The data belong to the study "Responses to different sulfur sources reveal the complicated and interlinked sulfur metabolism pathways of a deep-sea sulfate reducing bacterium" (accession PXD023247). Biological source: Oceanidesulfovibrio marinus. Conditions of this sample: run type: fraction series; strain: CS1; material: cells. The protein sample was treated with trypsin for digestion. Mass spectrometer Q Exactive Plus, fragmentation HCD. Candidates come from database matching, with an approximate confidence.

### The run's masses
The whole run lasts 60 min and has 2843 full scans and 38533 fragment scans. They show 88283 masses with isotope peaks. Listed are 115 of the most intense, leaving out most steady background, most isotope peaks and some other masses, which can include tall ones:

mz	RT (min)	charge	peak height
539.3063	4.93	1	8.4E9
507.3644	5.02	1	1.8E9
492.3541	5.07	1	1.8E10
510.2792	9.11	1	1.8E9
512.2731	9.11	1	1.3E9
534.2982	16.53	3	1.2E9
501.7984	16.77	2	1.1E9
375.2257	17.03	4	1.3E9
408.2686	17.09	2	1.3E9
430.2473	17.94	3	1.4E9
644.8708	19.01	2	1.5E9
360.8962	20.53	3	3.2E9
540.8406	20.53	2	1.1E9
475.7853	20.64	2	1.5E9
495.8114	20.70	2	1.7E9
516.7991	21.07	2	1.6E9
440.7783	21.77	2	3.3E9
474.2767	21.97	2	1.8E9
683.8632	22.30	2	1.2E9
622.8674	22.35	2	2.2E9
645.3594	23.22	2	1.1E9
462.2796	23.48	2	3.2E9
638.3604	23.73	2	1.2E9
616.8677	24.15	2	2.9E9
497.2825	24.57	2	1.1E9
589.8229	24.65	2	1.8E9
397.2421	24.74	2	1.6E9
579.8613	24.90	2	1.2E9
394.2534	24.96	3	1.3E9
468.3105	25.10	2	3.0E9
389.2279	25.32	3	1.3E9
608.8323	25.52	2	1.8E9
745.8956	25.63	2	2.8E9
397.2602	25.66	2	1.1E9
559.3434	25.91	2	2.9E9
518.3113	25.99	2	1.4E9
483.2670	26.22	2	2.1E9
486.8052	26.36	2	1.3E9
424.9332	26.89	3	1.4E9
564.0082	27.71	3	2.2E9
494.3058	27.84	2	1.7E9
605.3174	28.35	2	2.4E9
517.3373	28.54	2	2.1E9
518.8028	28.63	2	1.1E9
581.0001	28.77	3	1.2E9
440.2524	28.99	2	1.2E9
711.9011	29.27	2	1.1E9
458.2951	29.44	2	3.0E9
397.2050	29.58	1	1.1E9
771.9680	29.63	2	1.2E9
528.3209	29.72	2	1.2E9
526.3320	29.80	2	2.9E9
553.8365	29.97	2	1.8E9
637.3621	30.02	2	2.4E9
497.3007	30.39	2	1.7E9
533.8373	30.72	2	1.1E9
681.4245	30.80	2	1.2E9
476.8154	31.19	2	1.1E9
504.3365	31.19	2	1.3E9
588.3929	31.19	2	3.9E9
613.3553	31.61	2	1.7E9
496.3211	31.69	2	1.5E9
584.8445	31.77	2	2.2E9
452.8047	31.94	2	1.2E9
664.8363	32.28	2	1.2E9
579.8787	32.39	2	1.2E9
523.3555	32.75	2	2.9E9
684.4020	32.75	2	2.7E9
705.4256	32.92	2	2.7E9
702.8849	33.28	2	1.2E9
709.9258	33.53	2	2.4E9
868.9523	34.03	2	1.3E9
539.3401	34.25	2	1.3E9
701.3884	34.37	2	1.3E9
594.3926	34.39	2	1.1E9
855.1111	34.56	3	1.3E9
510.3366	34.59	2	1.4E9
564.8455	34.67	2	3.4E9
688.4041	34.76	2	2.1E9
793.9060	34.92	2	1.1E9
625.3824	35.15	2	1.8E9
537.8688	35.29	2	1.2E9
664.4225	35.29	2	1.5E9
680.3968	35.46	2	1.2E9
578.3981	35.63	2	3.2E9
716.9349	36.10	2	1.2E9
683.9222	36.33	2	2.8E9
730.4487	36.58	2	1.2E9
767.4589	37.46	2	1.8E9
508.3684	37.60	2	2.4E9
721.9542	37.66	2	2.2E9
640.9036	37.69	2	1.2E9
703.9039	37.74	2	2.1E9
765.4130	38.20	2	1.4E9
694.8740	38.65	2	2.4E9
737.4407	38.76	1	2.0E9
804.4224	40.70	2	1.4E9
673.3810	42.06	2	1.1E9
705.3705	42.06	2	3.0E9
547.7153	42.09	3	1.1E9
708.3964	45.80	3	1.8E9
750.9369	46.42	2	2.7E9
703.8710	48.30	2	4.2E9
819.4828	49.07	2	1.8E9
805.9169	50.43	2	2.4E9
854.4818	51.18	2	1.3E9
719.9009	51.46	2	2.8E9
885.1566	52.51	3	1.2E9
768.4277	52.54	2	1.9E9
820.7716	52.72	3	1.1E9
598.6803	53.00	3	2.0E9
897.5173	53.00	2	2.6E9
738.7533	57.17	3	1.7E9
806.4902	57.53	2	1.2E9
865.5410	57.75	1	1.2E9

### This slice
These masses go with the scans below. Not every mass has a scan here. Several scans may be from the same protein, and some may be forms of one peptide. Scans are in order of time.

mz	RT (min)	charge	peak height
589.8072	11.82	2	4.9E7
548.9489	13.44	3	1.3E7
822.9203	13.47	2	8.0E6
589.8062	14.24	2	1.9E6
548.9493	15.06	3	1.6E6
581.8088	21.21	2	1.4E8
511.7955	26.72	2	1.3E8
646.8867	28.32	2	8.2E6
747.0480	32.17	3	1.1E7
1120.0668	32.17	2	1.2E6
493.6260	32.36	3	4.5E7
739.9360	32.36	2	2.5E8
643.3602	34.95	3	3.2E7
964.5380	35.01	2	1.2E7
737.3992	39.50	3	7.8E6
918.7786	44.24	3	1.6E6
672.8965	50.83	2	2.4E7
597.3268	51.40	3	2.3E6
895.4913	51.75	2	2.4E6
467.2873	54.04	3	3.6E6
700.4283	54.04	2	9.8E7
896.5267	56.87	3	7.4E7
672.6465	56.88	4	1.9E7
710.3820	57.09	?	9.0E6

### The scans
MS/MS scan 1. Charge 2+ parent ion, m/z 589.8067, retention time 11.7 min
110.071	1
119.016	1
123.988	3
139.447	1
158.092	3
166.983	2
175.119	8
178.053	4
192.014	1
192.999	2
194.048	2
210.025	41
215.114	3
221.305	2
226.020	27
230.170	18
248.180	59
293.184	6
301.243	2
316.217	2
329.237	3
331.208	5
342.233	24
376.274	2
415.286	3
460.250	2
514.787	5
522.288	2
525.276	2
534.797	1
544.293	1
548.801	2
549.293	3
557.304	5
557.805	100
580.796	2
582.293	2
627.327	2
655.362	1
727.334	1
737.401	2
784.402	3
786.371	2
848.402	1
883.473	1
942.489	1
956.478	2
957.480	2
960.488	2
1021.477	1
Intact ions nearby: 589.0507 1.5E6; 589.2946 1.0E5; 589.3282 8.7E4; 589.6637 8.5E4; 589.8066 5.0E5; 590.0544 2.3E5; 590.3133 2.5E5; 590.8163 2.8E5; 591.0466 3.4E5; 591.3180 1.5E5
Best hit: (tmt)-VNM(ox)EEVGR (fairly high)
From: HAMP domain-containing protein (E8L03_05900, A0ABX6NFC7)
Fragment annotation:
- y1, 175.119
- y3, 331.208
- y4, 460.250
- b1, 329.237
- b5, 848.402
- y1-NH3, 158.092
- y2-NH3, 215.114
- y7-CH4SO, 786.371
- b4-CH4SO, 655.362
- b5-CH4SO, 784.402
- b6-CH4SO, 883.473
- a1, 301.243
- a2, 415.286
- precursor-CH4SO++, 557.805
- precursor-H2O++, 580.796
- tag ion, 230.170

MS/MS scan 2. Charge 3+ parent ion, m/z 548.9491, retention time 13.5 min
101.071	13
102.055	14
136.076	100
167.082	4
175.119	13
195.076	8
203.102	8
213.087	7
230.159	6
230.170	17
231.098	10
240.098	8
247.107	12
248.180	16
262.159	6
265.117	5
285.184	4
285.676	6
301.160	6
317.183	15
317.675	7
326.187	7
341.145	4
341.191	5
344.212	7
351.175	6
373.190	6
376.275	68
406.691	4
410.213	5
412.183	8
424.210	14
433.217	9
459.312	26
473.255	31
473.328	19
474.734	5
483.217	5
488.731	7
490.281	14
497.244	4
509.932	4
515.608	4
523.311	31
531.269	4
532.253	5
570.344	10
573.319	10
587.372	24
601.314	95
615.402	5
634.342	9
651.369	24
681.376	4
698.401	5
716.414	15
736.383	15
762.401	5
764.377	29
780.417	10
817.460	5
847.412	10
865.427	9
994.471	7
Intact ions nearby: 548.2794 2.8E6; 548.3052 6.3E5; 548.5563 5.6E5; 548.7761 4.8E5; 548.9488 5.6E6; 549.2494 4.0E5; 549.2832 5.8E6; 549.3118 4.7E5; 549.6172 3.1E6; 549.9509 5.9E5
Best hit: (tmt)-GGEQYTEQM(ox)K(tmt) (high)
From: HAMP domain-containing protein (E8L03_05900, A0ABX6NFC7)
Fragment annotation:
- y1, 376.275
- y2, 523.311
- y2++, 262.159
- y3, 651.369
- y3++, 326.187
- y4, 780.417
- b2, 344.212
- b3, 473.255
- b4, 601.314
- b5, 764.377
- b6, 865.427
- b7, 994.471
- y2-CH4SO, 459.312
- y2-CH4SO++, 230.159
- y3-CH4SO, 587.372
- y3-NH3, 634.342
- y3-NH3++, 317.675
- y4-CH4SO, 716.414
- y4-H2O, 762.401
- y5-CH4SO, 817.460
- b6-H2O, 847.412
- a4, 573.319
- a5, 736.383
- int(TE-CO), 203.102
- int(TE-H2O), 213.087
- int(TE), 231.098
- int(YT-H2O), 247.107
- int(YT), 265.117
- immonium Q, 101.071
- immonium E, 102.055
- immonium Y, 136.076
- tag ion, 230.170

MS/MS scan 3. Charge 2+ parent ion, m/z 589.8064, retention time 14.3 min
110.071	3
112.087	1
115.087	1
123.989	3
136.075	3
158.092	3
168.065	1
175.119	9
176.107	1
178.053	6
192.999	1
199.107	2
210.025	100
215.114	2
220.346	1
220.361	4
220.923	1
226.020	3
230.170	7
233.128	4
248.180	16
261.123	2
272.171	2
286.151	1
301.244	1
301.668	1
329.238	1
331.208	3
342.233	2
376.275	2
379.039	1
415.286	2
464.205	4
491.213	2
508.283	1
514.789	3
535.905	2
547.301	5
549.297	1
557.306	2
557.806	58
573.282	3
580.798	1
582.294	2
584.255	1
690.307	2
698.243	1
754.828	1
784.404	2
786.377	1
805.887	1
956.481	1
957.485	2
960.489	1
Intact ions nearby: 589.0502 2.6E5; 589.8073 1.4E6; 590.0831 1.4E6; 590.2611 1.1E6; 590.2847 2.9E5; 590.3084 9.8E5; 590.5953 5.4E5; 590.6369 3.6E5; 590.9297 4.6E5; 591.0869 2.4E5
The same precursor as scan 1, but 3 min later. Shared peaks include that scan's b1, y1 and y3.
Best hit: (tmt)-VNM(ox)EEVGR (fairly high)
From: HAMP domain-containing protein (E8L03_05900, A0ABX6NFC7)
Fragment annotation:
- y1, 175.119
- y3, 331.208
- b1, 329.238
- y1-NH3, 158.092
- y2-NH3, 215.114
- y5-H2O++, 286.151
- y7-CH4SO, 786.377
- b3-NH3, 573.282
- b5-CH4SO, 784.404
- a1, 301.244
- a2, 415.286
- precursor-CH4SO++, 557.806
- precursor-H2O++, 580.798
- immonium R-NH3, 112.087
- tag ion, 230.170

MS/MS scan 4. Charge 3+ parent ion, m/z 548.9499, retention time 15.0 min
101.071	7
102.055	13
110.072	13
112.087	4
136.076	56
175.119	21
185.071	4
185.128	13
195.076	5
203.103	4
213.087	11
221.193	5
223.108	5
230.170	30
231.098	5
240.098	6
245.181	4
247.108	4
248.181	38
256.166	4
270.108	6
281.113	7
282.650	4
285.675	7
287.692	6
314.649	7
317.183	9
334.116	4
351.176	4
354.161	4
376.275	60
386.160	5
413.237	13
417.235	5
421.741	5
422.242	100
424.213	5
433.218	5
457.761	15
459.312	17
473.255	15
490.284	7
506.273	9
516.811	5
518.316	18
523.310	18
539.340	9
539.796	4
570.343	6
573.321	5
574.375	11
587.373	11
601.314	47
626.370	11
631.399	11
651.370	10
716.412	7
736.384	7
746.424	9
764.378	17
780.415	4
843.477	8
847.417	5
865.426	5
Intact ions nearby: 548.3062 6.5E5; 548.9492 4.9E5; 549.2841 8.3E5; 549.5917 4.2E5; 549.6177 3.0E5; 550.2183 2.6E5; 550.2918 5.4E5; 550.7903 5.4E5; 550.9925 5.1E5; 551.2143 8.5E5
Same precursor as scan 2. Recurring here: scan 2's b3, b4, b5, b6, y1, y2, y3 and y4.
Best hit: (tmt)-GGEQYTEQM(ox)K(tmt) (high)
From: HAMP domain-containing protein (E8L03_05900, A0ABX6NFC7)
Fragment annotation:
- y1, 376.275
- y2, 523.310
- y3, 651.370
- y4, 780.415
- b3, 473.255
- b4, 601.314
- b5, 764.378
- b6, 865.426
- y2-CH4SO, 459.312
- y3-CH4SO, 587.373
- y4-CH4SO, 716.412
- b6-H2O, 847.417
- a4, 573.321
- a5, 736.384
- immonium Q, 101.071
- immonium E, 102.055
- immonium Y, 136.076
- tag ion, 230.170

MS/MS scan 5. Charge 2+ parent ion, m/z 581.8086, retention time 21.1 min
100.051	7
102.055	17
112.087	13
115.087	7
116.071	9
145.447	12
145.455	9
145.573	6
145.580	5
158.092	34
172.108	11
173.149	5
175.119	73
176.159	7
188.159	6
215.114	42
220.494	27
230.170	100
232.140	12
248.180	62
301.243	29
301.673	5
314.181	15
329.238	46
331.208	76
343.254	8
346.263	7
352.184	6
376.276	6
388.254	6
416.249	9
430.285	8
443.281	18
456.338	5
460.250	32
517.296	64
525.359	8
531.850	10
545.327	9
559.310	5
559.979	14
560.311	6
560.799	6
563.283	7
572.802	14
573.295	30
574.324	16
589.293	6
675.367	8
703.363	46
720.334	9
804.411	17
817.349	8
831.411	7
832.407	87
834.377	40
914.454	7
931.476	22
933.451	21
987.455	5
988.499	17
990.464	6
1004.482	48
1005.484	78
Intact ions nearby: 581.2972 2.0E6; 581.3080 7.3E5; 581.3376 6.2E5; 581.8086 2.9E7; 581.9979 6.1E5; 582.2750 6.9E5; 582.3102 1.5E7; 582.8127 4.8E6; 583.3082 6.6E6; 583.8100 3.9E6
Compared with scan 3, this peptide measures about 16.00 Da lighter. Recurring here: scan 3's b1, y1 and y3.
Best hit: (tmt)-VNMEEVGR (high)
From: HAMP domain-containing protein (E8L03_05900, A0ABX6NFC7)
Fragment annotation:
- y1, 175.119
- y2, 232.140
- y3, 331.208
- y4, 460.250
- y5, 589.293
- y6, 720.334
- y7, 834.377
- b1, 329.238
- b2, 443.281
- b3, 574.324
- b4, 703.363
- b5, 832.407
- b6, 931.476
- b7, 988.499
- y1-NH3, 158.092
- y2-NH3, 215.114
- y3-NH3, 314.181
- y7-NH3, 817.349
- b6-NH3, 914.454
- a1, 301.243
- a4, 675.367
- a5, 804.411
- precursor-H2O++, 572.802
- precursor-NH3++, 573.295
- immonium E, 102.055
- immonium R-NH3, 112.087
- tag ion, 230.170

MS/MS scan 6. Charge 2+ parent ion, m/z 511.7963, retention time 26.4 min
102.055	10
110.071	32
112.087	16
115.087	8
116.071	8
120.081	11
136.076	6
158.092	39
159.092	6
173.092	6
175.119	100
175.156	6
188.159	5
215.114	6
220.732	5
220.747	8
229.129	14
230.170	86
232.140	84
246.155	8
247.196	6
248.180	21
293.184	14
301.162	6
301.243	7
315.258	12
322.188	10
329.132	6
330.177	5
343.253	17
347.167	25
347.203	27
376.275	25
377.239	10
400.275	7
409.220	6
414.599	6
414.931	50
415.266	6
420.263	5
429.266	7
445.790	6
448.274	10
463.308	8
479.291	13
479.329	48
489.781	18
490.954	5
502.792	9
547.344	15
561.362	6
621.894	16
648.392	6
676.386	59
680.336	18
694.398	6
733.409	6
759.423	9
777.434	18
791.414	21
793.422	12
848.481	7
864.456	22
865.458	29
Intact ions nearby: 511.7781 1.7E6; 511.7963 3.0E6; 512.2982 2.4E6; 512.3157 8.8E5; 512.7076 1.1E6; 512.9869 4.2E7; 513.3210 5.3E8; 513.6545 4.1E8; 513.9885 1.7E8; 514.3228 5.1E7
Best hit: (tmt)-LGFETAR (high)
From: 3-isopropylmalate dehydrogenase (leuB, A0A6P1ZGP7)
Fragment annotation:
- y1, 175.119
- y2, 246.155
- y3, 347.203
- y6, 680.336
- b1, 343.253
- b2, 400.275
- b3, 547.344
- b4, 676.386
- b5, 777.434
- y1-NH3, 158.092
- y2-NH3, 229.129
- y3-NH3, 330.177
- b5-H2O, 759.423
- a1, 315.258
- a4, 648.392
- precursor-H2O++, 502.792
- immonium E, 102.055
- immonium R-NH3, 112.087
- immonium F, 120.081
- tag ion, 230.170

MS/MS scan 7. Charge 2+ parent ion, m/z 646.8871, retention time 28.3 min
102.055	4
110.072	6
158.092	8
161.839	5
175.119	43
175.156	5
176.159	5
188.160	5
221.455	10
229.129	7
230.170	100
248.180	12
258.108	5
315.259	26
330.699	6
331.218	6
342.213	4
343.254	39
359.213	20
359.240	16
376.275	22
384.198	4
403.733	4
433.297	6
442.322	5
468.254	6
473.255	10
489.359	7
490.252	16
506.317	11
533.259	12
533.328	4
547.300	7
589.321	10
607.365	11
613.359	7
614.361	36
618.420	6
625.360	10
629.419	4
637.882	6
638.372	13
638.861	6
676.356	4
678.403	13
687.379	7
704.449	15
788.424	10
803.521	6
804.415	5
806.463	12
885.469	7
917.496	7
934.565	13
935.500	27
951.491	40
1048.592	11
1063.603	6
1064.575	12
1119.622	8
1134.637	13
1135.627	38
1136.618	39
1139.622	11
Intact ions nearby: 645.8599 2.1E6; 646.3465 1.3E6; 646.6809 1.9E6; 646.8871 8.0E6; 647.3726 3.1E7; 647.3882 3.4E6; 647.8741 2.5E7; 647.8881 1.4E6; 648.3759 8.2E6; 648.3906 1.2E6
Best hit: (tmt)-EMVSQLK(tmt) (high)
From: HAMP domain-containing protein (E8L03_05900, A0ABX6NFC7)
Fragment annotation:
- y1, 376.275
- y2, 489.359
- y4, 704.449
- y5, 803.521
- y6, 934.565
- b1, 359.213
- b2, 490.252
- b3, 589.321
- b4, 676.356
- b5, 804.415
- b6, 917.496
- a1, 331.218
- precursor-H2O++, 637.882
- precursor-NH3++, 638.372
- immonium E, 102.055
- tag ion, 230.170

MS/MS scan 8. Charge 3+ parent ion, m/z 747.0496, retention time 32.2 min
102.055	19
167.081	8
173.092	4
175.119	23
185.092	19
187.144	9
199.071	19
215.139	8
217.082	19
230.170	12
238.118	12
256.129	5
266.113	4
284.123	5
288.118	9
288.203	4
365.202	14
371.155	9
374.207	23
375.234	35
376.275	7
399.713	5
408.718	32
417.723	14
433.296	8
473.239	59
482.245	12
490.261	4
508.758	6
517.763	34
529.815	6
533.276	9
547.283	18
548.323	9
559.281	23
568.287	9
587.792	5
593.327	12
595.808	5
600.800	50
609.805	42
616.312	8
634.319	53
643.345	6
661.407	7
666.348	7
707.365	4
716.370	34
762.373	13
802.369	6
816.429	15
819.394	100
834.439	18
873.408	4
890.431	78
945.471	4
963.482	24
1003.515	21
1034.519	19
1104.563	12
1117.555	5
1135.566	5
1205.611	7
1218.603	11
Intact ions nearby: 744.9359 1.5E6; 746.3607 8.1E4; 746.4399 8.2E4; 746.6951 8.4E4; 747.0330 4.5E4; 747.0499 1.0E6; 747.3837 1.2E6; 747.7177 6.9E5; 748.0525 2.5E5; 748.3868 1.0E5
Best hit: (tmt)-SSETISEATTLAGQSGDSLR (high)
From: HAMP domain-containing protein (E8L03_05900, A0ABX6NFC7)
Fragment annotation:
- y1, 175.119
- y2, 288.203
- y3, 375.234
- y4, 490.261
- y5, 547.283
- y7, 762.373
- y8, 819.394
- y9, 890.431
- y10, 1003.515
- y11, 1104.563
- y12, 1205.611
- b3, 533.276
- b4, 634.319
- b6, 834.439
- b7, 963.482
- b8, 1034.519
- b9, 1135.566
- y4-NH3, 473.239
- y8-NH3, 802.369
- y9-NH3, 873.408
- b4-H2O, 616.312
- b6-H2O, 816.429
- b7-H2O, 945.471
- b9-H2O, 1117.555
- b10-H2O, 1218.603
- int(AT), 173.092
- int(TI-CO), 187.144
- int(SE-H2O), 199.071
- int(TI), 215.139
- int(SE), 217.082
- int(SEA), 288.118
- immonium E, 102.055
- tag ion, 230.170

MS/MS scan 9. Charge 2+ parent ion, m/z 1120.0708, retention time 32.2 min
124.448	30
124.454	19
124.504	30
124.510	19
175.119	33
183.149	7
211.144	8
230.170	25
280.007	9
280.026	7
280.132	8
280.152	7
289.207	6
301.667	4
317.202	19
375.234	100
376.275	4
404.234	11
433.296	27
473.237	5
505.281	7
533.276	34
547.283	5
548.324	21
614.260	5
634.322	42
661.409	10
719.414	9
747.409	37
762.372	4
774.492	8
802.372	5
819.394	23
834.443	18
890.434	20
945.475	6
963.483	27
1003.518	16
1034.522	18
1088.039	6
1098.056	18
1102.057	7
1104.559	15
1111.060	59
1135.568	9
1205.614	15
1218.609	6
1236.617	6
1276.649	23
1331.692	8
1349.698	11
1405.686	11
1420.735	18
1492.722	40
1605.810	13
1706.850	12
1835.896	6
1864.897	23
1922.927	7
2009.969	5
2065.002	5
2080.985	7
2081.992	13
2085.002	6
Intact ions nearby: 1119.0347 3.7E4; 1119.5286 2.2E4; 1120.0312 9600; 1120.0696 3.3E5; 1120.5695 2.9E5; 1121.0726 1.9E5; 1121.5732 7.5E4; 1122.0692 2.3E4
Same neutral mass as scan 8, at another charge and at about the same time. Shared peaks include scan 8's y3, y5, y7, y8, y9, y10, y11 and y12.
Best hit: (tmt)-SSETISEATTLAGQSGDSLR (high)
From: HAMP domain-containing protein (E8L03_05900, A0ABX6NFC7)
Fragment annotation:
- y1, 175.119
- y3, 375.234
- y5, 547.283
- y7, 762.372
- y8, 819.394
- y9, 890.434
- y10, 1003.518
- y11, 1104.559
- y12, 1205.614
- y13, 1276.649
- y14, 1405.686
- y15, 1492.722
- y17, 1706.850
- y18, 1835.896
- y19, 1922.927
- b1, 317.202
- b2, 404.234
- b3, 533.276
- b4, 634.322
- b5, 747.409
- b6, 834.443
- b7, 963.483
- b8, 1034.522
- b9, 1135.568
- b10, 1236.617
- b11, 1349.698
- b12, 1420.735
- b14, 1605.810
- b17, 1864.897
- b19, 2065.002
- y4-NH3, 473.237
- y8-NH3, 802.372
- b7-H2O, 945.475
- b10-H2O, 1218.609
- b11-H2O, 1331.692
- a1, 289.207
- a3, 505.281
- a5, 719.414
- precursor-H2O++, 1111.060
- tag ion, 230.170

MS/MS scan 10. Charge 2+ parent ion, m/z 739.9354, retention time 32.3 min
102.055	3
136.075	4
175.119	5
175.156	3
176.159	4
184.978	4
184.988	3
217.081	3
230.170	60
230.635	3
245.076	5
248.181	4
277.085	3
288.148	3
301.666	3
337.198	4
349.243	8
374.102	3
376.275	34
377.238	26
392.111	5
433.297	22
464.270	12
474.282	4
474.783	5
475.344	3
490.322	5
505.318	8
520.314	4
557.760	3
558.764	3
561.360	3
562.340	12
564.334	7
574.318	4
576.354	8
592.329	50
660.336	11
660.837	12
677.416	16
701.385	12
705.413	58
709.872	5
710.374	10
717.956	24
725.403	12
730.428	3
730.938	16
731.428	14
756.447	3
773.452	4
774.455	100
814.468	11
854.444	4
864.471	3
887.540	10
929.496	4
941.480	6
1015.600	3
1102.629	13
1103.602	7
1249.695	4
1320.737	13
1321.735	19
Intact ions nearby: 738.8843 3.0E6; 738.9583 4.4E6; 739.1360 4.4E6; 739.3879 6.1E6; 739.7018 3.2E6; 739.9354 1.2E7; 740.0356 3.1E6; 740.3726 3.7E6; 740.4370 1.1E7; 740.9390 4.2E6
Best hit: (tmt)-FSQIPTAEK(tmt) (high)
From: Ribosomal silencing factor RsfS (rsfS, A0A6P1ZH61)
Fragment annotation:
- y1, 376.275
- y2, 505.318
- y3, 576.354
- y5, 774.455
- y6, 887.540
- y7, 1015.600
- y8, 1102.629
- b1, 377.238
- b2, 464.270
- b3, 592.329
- b4, 705.413
- b8, 1103.602
- y5-H2O, 756.447
- b3-H2O, 574.318
- a1, 349.243
- a3, 564.334
- a4, 677.416
- precursor-NH3++, 731.428
- immonium E, 102.055
- tag ion, 230.170
Probably co-isolated: (tmt)-AM(ox)GPVIDEM(ox)ASEYEGK(tmt), 3+, precursor 739.70. Ions: y2 433.297, y3 562.340, b5 701.385, y4 725.403, b6 814.468, y5 854.444, b7 929.496, y6 941.480

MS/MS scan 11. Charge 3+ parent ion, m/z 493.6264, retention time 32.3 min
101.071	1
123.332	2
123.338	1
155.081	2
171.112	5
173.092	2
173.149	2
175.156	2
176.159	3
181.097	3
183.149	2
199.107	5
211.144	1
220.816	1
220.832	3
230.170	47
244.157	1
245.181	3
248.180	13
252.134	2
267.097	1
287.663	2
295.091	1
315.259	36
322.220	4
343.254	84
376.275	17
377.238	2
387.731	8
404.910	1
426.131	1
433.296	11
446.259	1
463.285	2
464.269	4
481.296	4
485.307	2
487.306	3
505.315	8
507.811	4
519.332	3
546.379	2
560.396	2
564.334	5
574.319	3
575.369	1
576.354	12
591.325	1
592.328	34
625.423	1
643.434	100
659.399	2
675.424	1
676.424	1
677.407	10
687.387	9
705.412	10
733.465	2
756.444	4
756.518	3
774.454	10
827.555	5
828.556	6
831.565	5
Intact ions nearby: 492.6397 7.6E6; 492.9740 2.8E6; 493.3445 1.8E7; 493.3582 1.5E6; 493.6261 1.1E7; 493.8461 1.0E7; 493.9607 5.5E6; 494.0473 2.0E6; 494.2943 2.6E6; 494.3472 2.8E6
The same neutral mass as scan 10, in a different charge state and at about the same time. Recurring here: scan 10's b1, b2, b3, b4, y1, y2, y3 and y5.
Best hit: (tmt)-FSQIPTAEK(tmt) (high)
From: Ribosomal silencing factor RsfS (rsfS, A0A6P1ZH61)
Fragment annotation:
- y1, 376.275
- y2, 505.315
- y3, 576.354
- y4, 677.407
- y5, 774.454
- y5++, 387.731
- b1, 377.238
- b2, 464.269
- b3, 592.328
- b4, 705.412
- y2-H2O, 487.306
- y2-H2O++, 244.157
- y5-H2O, 756.444
- b2-H2O, 446.259
- b3-H2O, 574.319
- a3, 564.334
- immonium Q, 101.071
- tag ion, 230.170

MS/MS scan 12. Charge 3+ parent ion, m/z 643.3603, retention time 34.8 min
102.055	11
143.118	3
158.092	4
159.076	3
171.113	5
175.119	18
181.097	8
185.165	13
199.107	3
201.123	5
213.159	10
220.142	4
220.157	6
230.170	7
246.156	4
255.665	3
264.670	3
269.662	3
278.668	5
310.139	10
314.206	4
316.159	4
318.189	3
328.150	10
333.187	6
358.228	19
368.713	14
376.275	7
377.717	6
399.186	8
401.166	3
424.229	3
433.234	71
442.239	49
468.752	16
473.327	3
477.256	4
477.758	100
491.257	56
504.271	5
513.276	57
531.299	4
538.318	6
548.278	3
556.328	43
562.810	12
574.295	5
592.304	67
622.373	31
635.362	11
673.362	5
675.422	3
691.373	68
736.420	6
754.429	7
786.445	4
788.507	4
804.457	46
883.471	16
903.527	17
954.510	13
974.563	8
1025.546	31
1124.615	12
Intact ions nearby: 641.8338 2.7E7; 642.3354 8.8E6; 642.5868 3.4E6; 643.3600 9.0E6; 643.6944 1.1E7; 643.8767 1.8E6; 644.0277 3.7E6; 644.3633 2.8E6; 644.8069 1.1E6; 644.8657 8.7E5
Best hit: (tmt)-QPTPTEAAVLVTGTSAR (high)
From: Ribosomal silencing factor RsfS (rsfS, A0A6P1ZH61)
Fragment annotation:
- y1, 175.119
- y2, 246.156
- y3, 333.187
- y5, 491.257
- y6, 592.304
- y7, 691.373
- y8, 804.457
- y9, 903.527
- y10, 974.563
- b1, 358.228
- b3, 556.328
- b5, 754.429
- b6, 883.471
- b7, 954.510
- b8, 1025.546
- b9, 1124.615
- y1-NH3, 158.092
- y3-NH3, 316.159
- y6-H2O, 574.295
- y7-H2O, 673.362
- y8-H2O, 786.445
- b3-H2O, 538.318
- b5-H2O, 736.420
- int(AV-CO), 143.118
- int(TG), 159.076
- int(AV), 171.113
- int(PT-H2O), 181.097
- int(VL-CO), 185.165
- int(PT), 199.107
- int(VT), 201.123
- int(VL), 213.159
- int(PTE-H2O), 310.139
- int(LVT), 314.206
- int(PTE), 328.150
- int(PTEA), 399.186
- immonium E, 102.055
- tag ion, 230.170

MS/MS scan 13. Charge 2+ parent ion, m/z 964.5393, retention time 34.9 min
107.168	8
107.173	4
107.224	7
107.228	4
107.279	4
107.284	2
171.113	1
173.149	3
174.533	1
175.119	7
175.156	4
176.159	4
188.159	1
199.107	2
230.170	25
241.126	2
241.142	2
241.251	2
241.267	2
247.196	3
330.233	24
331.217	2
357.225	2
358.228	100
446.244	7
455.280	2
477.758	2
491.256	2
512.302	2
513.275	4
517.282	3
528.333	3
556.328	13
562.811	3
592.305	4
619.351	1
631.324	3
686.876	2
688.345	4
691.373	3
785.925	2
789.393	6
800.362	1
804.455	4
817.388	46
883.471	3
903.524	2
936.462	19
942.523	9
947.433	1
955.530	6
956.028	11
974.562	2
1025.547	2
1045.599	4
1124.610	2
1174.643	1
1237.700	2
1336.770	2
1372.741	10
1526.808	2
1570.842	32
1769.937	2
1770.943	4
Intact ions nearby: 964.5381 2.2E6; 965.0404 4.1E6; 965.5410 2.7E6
Same neutral mass as scan 12, at another charge and at about the same time. The peaks in common include scan 12's b9, y1, y5, y6, y7, y8, y9 and y10.
Best hit: (tmt)-QPTPTEAAVLVTGTSAR (high)
From: Ribosomal silencing factor RsfS (rsfS, A0A6P1ZH61)
Fragment annotation:
- y1, 175.119
- y5, 491.256
- y6, 592.305
- y7, 691.373
- y8, 804.455
- y9, 903.524
- y10, 974.562
- y11, 1045.599
- y12, 1174.643
- y14, 1372.741
- y14++, 686.876
- y16, 1570.842
- y16++, 785.925
- b1, 358.228
- b2, 455.280
- b3, 556.328
- b6, 883.471
- b8, 1025.547
- b9, 1124.610
- b10, 1237.700
- b11, 1336.770
- a1, 330.233
- a3, 528.333
- precursor-H2O++, 955.530
- precursor-NH3++, 956.028
- int(AV), 171.113
- int(PT), 199.107
- tag ion, 230.170

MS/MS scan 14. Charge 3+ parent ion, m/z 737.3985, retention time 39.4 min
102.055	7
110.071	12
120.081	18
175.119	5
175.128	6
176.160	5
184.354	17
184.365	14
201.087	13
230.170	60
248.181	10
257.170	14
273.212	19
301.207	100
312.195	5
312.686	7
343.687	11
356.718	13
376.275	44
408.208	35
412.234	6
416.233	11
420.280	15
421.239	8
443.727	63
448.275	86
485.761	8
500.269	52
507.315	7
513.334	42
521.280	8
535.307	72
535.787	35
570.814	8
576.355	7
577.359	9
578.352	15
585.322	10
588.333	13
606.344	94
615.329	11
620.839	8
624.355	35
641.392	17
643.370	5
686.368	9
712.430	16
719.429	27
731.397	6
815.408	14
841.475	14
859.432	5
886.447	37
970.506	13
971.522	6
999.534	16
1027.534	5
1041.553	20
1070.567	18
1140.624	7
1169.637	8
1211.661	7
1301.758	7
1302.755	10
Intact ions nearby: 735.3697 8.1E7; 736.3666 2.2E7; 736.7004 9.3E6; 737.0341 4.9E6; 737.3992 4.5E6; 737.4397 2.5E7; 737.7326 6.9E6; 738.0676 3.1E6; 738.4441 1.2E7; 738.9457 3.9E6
Best hit: (tmt)-AN(deam)QAAEALAVAEEAQHK(tmt) (high)
From: HAMP domain-containing protein (E8L03_05900, A0ABX6NFC7)
Fragment annotation:
- y1, 376.275
- y2, 513.334
- y2++, 257.170
- y3, 641.392
- y4, 712.430
- y4++, 356.718
- y5, 841.475
- y5++, 421.239
- y6, 970.506
- y6++, 485.761
- y7, 1041.553
- y7++, 521.280
- y8, 1140.624
- y8++, 570.814
- y9, 1211.661
- b1, 301.207
- b2, 416.233
- b4, 615.329
- b5, 686.368
- b6, 815.408
- b7, 886.447
- b8, 999.534
- b9, 1070.567
- b10, 1169.637
- y3-NH3++, 312.686
- y5-H2O++, 412.234
- a1, 273.212
- precursor-H2O+++, 731.397
- int(AE), 201.087
- immonium E, 102.055
- immonium H, 110.071
- tag ion, 230.170

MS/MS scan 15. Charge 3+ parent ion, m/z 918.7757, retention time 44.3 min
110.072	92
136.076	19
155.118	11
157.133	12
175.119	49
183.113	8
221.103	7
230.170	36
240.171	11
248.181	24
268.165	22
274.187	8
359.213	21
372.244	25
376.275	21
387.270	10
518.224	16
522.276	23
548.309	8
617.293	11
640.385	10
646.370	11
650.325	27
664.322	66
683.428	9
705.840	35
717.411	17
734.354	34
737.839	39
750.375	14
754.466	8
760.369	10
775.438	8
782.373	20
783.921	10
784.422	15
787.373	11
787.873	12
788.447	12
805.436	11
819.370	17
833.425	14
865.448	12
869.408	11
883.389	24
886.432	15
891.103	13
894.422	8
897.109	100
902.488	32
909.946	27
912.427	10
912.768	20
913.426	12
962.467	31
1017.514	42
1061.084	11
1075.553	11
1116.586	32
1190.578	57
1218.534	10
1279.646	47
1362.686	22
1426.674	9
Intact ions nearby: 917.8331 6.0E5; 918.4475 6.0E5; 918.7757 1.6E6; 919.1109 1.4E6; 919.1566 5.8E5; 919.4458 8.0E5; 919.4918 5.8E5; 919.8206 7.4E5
Best hit: (tmt)-EYPDVELDHM(ox)YVDNAAMQLVR picked at isotope +1 (high)
From: 3-isopropylmalate dehydrogenase (leuB, A0A6P1ZGP7)
Fragment annotation:
- y1, 175.119
- y2, 274.187
- y3, 387.270
- y5, 646.370
- y6, 717.411
- y7, 788.447
- y8, 902.488
- y9, 1017.514
- y10, 1116.586
- y11, 1279.646
- y12, 1426.674
- y13++, 782.373
- b1, 359.213
- b2, 522.276
- b4, 734.354
- b5, 833.425
- b6, 962.467
- b7, 1075.553
- b8, 1190.578
- b9++, 664.322
- b10++, 737.839
- b11++, 819.370
- y12-CH4SO, 1362.686
- y13-CH4SO++, 750.375
- precursor-CH4SO+++, 897.109
- precursor-NH3+++, 912.768
- immonium H, 110.072
- immonium Y, 136.076
- tag ion, 230.170

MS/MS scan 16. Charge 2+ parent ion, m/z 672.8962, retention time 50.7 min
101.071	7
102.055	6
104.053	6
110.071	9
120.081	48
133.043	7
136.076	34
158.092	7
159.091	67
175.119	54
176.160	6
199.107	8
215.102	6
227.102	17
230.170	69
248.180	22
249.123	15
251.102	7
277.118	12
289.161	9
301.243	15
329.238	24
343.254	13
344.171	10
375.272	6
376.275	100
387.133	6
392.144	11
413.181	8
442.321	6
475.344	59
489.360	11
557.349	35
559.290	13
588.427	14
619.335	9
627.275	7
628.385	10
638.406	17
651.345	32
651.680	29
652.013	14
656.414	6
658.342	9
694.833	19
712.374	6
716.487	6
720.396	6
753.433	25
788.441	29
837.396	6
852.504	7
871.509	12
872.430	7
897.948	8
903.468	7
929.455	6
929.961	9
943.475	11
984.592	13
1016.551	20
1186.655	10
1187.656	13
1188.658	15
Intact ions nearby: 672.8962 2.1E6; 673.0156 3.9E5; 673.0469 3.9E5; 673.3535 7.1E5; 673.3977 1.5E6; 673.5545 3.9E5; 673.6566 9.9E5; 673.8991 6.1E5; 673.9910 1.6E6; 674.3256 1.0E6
Best hit: (tmt)-VLDVSQLWR (high)
From: 3-isopropylmalate dehydrogenase (leuB, A0A6P1ZGP7)
Fragment annotation:
- y1, 175.119
- y6, 788.441
- y7, 903.468
- y8, 1016.551
- b1, 329.238
- b2, 442.321
- b3, 557.349
- b4, 656.414
- b6, 871.509
- b7, 984.592
- y1-NH3, 158.092
- y2-NH3, 344.171
- b4-H2O, 638.406
- a1, 301.243
- immonium Q, 101.071
- immonium W, 159.091
- tag ion, 230.170

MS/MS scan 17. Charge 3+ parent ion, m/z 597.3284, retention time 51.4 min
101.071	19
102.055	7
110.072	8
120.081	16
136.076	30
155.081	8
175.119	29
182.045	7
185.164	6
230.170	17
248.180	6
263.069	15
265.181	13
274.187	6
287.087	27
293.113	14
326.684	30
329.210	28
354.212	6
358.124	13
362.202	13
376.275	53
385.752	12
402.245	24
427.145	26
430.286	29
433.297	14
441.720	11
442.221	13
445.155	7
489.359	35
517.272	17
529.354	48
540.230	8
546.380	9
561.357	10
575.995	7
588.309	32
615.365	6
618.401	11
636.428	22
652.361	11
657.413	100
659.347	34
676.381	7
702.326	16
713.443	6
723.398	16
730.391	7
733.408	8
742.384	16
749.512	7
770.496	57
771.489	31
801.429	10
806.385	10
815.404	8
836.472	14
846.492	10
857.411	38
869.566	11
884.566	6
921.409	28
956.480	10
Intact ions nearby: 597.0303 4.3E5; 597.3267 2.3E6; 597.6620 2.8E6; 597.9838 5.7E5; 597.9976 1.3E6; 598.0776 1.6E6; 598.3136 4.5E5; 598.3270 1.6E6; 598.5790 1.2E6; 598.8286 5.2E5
Best hit: (tmt)-SIVQLVDM(ox)AADQVR (high)
From: HAMP domain-containing protein (E8L03_05900, A0ABX6NFC7)
Fragment annotation:
- y1, 175.119
- y2, 274.187
- y3, 402.245
- y4, 517.272
- y5, 588.309
- y6, 659.347
- y7, 806.385
- y8, 921.409
- b2, 430.286
- b3, 529.354
- b4, 657.413
- b5, 770.496
- b6, 869.566
- y7-CH4SO, 742.384
- y8-CH4SO, 857.411
- y9-CH4SO, 956.480
- precursor-CH4SO+++, 575.995
- immonium Q, 101.071
- tag ion, 230.170
Probably co-isolated: (tmt)-HGIDALPGSLYEAAM(ox)ELK(tmt), 4+, precursor 598.08. Ions: y1 376.275, y2 489.359, y3 618.401, b4 652.361, b5 723.398, y5 836.472

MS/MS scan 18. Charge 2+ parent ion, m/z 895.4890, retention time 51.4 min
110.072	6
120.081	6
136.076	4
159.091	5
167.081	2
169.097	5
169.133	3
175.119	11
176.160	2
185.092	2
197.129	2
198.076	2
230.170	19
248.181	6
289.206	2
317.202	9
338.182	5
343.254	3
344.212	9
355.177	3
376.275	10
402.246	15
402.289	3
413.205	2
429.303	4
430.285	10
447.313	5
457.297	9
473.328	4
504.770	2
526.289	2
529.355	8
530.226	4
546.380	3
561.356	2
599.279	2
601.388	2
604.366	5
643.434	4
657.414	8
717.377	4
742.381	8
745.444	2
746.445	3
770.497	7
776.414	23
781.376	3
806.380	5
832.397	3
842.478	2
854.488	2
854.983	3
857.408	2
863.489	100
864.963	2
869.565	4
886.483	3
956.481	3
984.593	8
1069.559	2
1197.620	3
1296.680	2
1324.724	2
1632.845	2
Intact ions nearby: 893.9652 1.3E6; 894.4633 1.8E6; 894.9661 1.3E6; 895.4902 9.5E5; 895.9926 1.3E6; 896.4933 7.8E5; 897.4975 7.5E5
Same neutral mass as scan 17, at another charge and at about the same time. The peaks in common include that scan's b2, b3, b4, b5, b6, y1, y3 and y7.
Best hit: (tmt)-SIVQLVDM(ox)AADQVR (high)
From: HAMP domain-containing protein (E8L03_05900, A0ABX6NFC7)
Fragment annotation:
- y1, 175.119
- y3, 402.246
- y7, 806.380
- b1, 317.202
- b2, 430.285
- b3, 529.355
- b4, 657.414
- b5, 770.497
- b6, 869.565
- b7, 984.593
- y7-CH4SO, 742.381
- y8-CH4SO, 857.408
- y9-CH4SO, 956.481
- y10-CH4SO, 1069.559
- y11-CH4SO, 1197.620
- b11-CH4SO, 1324.724
- a1, 289.206
- a2, 402.289
- precursor-CH4SO++, 863.489
- precursor-H2O++, 886.483
- tag ion, 230.170

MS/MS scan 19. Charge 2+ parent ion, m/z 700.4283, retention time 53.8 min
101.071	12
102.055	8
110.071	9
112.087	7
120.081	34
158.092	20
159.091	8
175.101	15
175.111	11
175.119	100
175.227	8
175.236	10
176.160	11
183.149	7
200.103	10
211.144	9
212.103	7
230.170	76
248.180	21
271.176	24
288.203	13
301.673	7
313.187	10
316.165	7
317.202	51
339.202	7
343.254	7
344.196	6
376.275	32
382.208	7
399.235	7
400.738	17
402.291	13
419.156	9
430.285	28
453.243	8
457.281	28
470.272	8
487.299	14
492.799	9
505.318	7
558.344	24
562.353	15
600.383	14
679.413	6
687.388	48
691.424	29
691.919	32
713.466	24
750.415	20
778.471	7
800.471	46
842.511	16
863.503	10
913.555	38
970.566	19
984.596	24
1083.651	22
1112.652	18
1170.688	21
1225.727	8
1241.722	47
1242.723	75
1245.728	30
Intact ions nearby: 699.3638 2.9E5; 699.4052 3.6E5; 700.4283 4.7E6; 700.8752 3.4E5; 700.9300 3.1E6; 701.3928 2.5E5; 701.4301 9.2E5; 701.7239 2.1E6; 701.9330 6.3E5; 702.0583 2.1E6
Best hit: (tmt)-SLQELIAQLR (high)
From: HAMP domain-containing protein (E8L03_05900, A0ABX6NFC7)
Fragment annotation:
- y1, 175.119
- y2, 288.203
- y4, 487.299
- y5, 600.383
- y6, 713.466
- y7, 842.511
- y8, 970.566
- y9, 1083.651
- b1, 317.202
- b2, 430.285
- b3, 558.344
- b4, 687.388
- b5, 800.471
- b6, 913.555
- b7, 984.596
- b8, 1112.652
- b9, 1225.727
- y1-NH3, 158.092
- y2-NH3, 271.176
- y3-NH3, 399.235
- y4-NH3, 470.272
- a2, 402.291
- precursor-H2O++, 691.424
- precursor-NH3++, 691.919
- int(AQ), 200.103
- int(IAQ), 313.187
- immonium Q, 101.071
- immonium E, 102.055
- immonium R-NH3, 112.087
- tag ion, 230.170

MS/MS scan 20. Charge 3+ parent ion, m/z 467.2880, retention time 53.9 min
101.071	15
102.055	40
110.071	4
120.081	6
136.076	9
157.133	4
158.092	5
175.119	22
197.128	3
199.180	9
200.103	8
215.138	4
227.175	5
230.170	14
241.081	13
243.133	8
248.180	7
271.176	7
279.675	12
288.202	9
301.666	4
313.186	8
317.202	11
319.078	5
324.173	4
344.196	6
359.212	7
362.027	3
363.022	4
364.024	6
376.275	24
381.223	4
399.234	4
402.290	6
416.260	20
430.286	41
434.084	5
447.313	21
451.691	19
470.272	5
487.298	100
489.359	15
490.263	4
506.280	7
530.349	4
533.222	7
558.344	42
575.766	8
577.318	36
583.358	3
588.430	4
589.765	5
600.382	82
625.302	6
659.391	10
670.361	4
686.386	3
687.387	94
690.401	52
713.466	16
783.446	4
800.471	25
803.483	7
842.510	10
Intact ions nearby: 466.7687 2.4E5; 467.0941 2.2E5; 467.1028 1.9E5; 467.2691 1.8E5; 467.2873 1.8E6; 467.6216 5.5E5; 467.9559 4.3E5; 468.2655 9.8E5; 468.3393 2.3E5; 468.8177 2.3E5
Same neutral mass as scan 19, at another charge and at about the same time. Recurring here: that scan's b4, b5, y1, y2, y4, y5, y6 and y7.
Best hit: (tmt)-SLQELIAQLR (high)
From: HAMP domain-containing protein (E8L03_05900, A0ABX6NFC7)
Fragment annotation:
- y1, 175.119
- y2, 288.202
- y3, 416.260
- y4, 487.298
- y5, 600.382
- y6, 713.466
- y7, 842.510
- b1, 317.202
- b2, 430.286
- b3, 558.344
- b4, 687.387
- b5, 800.471
- y1-NH3, 158.092
- y2-NH3, 271.176
- y3-NH3, 399.234
- y4-NH3, 470.272
- y5-NH3, 583.358
- b4-NH3, 670.361
- b5-NH3, 783.446
- a2, 402.290
- a3, 530.349
- a4, 659.391
- int(LI-CO), 199.180
- int(AQ), 200.103
- int(EL-CO), 215.138
- int(LI), 227.175
- int(EL), 243.133
- int(IAQ), 313.186
- immonium Q, 101.071
- immonium E, 102.055
- tag ion, 230.170

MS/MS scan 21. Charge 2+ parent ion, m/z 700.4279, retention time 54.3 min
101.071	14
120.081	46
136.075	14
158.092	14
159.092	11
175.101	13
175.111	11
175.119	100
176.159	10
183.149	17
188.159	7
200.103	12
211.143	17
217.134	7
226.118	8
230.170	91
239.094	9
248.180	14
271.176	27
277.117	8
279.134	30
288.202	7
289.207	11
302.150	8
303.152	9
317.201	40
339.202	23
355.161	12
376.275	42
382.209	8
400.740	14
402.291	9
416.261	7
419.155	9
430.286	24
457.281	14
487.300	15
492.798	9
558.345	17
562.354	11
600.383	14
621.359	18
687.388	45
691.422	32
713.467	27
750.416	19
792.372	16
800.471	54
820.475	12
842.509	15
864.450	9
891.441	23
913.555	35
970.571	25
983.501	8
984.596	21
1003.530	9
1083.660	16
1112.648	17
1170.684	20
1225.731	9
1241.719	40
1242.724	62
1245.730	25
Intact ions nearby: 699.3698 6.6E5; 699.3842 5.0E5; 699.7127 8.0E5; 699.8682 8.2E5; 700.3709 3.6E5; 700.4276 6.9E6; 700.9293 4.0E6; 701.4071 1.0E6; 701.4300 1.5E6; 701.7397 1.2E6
Same precursor as scan 19. Recurring here: scan 19's y1, y2, y4, y5, y6, y7, y8 and y9.
Best hit: (tmt)-SLQELIAQLR (high)
From: HAMP domain-containing protein (E8L03_05900, A0ABX6NFC7)
Fragment annotation:
- y1, 175.119
- y2, 288.202
- y3, 416.261
- y4, 487.300
- y5, 600.383
- y6, 713.467
- y7, 842.509
- y8, 970.571
- y9, 1083.660
- b1, 317.201
- b2, 430.286
- b3, 558.345
- b4, 687.388
- b5, 800.471
- b6, 913.555
- b7, 984.596
- b8, 1112.648
- b9, 1225.731
- y1-NH3, 158.092
- y2-NH3, 271.176
- a1, 289.207
- a2, 402.291
- precursor-H2O++, 691.422
- int(AQ), 200.103
- immonium Q, 101.071
- tag ion, 230.170

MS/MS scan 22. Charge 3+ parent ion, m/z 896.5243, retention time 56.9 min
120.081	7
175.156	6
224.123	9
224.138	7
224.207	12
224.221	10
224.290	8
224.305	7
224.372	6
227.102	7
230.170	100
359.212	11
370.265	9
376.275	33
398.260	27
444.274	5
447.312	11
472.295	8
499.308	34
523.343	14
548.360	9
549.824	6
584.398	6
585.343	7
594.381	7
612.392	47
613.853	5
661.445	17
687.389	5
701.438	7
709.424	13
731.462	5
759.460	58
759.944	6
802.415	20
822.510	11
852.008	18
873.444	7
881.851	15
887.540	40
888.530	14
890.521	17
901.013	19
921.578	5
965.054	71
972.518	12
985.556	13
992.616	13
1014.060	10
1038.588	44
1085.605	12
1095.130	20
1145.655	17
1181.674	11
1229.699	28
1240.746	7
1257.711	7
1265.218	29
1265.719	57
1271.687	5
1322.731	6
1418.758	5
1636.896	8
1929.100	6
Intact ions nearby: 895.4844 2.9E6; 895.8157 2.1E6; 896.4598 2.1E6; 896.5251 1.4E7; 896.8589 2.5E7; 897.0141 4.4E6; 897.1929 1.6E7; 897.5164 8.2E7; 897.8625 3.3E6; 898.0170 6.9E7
Best hit: (tmt)-PATLFPELAGASFLRPEITAK(tmt) (high)
From: 3-isopropylmalate dehydrogenase (leuB, A0A6P1ZGP7)
Fragment annotation:
- y1, 376.275
- y2, 447.312
- y3, 548.360
- y4, 661.445
- y6, 887.540
- y6++, 444.274
- y12++, 759.944
- y14++, 852.008
- y16, 1929.100
- y16++, 965.054
- y17++, 1038.588
- y18++, 1095.130
- y19++, 1145.655
- b2, 398.260
- b3, 499.308
- b4, 612.392
- b5, 759.460
- b7, 985.556
- b15++, 901.013
- b17++, 1014.060
- b4-H2O, 594.381
- a2, 370.265
- a4, 584.398
- a5, 731.462
- precursor-H2O+++, 890.521
- int(PE), 227.102
- immonium F, 120.081
- tag ion, 230.170

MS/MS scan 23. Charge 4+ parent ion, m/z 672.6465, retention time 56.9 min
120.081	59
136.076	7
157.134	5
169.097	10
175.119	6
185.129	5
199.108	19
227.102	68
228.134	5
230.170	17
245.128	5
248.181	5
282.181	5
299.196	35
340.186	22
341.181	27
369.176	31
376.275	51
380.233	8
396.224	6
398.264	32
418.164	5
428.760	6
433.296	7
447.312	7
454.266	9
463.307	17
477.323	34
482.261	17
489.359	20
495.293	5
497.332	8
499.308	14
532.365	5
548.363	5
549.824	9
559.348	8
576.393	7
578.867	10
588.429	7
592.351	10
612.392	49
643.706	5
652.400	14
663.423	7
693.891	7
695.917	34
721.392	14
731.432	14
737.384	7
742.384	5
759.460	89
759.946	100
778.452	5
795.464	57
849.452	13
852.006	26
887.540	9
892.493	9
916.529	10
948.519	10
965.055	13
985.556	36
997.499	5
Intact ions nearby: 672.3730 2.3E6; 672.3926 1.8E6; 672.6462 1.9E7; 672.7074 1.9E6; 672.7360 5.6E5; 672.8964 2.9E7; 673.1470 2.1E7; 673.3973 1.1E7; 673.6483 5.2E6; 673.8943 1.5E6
Same neutral mass as scan 22, in a different charge state and at about the same time. The peaks in common include that scan's b7, y1, y2, y3, y6, y12++, y14++ and y16++.
Best hit: (tmt)-PATLFPELAGASFLRPEITAK(tmt) (high)
From: 3-isopropylmalate dehydrogenase (leuB, A0A6P1ZGP7)
Fragment annotation:
- y1, 376.275
- y2, 447.312
- y3, 548.363
- y6, 887.540
- y8++, 578.867
- y9++, 652.400
- y10++, 695.917
- y11++, 731.432
- y12++, 759.946
- y13++, 795.464
- y14++, 852.006
- y15++, 916.529
- y16++, 965.055
- y16+++, 643.706
- b2, 398.264
- b3, 499.308
- b4, 612.392
- b5, 759.460
- b7, 985.556
- b15-NH3++, 892.493
- int(LA-CO), 157.134
- int(LA), 185.129
- int(PE-CO), 199.108
- int(PE), 227.102
- int(FP), 245.128
- int(PEL), 340.186
- immonium F, 120.081
- tag ion, 230.170

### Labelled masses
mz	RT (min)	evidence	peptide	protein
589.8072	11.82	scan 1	(tmt)-VNM(ox)EEVGR	HAMP domain-containing protein (A0ABX6NFC7)
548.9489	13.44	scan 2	(tmt)-GGEQYTEQM(ox)K(tmt)	HAMP domain-containing protein (A0ABX6NFC7)
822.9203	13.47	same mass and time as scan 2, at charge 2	(tmt)-GGEQYTEQM(ox)K(tmt)	HAMP domain-containing protein (A0ABX6NFC7)
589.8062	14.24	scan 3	(tmt)-VNM(ox)EEVGR	HAMP domain-containing protein (A0ABX6NFC7)
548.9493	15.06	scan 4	(tmt)-GGEQYTEQM(ox)K(tmt)	HAMP domain-containing protein (A0ABX6NFC7)
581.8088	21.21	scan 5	(tmt)-VNMEEVGR	HAMP domain-containing protein (A0ABX6NFC7)
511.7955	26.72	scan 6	(tmt)-LGFETAR	leuB
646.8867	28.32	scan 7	(tmt)-EMVSQLK(tmt)	HAMP domain-containing protein (A0ABX6NFC7)
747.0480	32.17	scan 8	(tmt)-SSETISEATTLAGQSGDSLR	HAMP domain-containing protein (A0ABX6NFC7)
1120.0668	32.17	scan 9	(tmt)-SSETISEATTLAGQSGDSLR	HAMP domain-containing protein (A0ABX6NFC7)
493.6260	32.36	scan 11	(tmt)-FSQIPTAEK(tmt)	rsfS
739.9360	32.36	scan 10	(tmt)-FSQIPTAEK(tmt)	rsfS
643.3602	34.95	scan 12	(tmt)-QPTPTEAAVLVTGTSAR	rsfS
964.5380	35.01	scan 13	(tmt)-QPTPTEAAVLVTGTSAR	rsfS
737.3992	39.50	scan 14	(tmt)-AN(deam)QAAEALAVAEEAQHK(tmt)	HAMP domain-containing protein (A0ABX6NFC7)
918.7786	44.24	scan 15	(tmt)-EYPDVELDHM(ox)YVDNAAMQLVR picked at isotope +1	leuB
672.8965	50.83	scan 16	(tmt)-VLDVSQLWR	leuB
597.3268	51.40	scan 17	(tmt)-SIVQLVDM(ox)AADQVR	HAMP domain-containing protein (A0ABX6NFC7)
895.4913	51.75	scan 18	(tmt)-SIVQLVDM(ox)AADQVR	HAMP domain-containing protein (A0ABX6NFC7)
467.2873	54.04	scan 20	(tmt)-SLQELIAQLR	HAMP domain-containing protein (A0ABX6NFC7)
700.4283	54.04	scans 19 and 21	(tmt)-SLQELIAQLR	HAMP domain-containing protein (A0ABX6NFC7)
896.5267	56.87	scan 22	(tmt)-PATLFPELAGASFLRPEITAK(tmt)	leuB
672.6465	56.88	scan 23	(tmt)-PATLFPELAGASFLRPEITAK(tmt)	leuB
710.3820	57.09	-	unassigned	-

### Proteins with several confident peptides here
- Scans 1, 2, 3, 4, 5, 7, 8, 9, 14, 17, 18, 19, 20 and 21: 7 peptides of HAMP domain-containing protein (E8L03_05900, A0ABX6NFC7). These scans cover residues 113-122, 290-304, 313-329, 527-560 and 610-619 of its 624 residues.
- Scans 6, 15, 16, 22 and 23: 4 peptides of 3-isopropylmalate dehydrogenase (leuB, A0A6P1ZGP7). These scans cover residues 107-127, 175-181, 195-203 and 212-232 of its 358 residues.
- Scans 10, 11, 12 and 13: 2 peptides of Ribosomal silencing factor RsfS (rsfS, A0A6P1ZH61). These scans cover residues 8-16 and 40-56 of its 141 residues.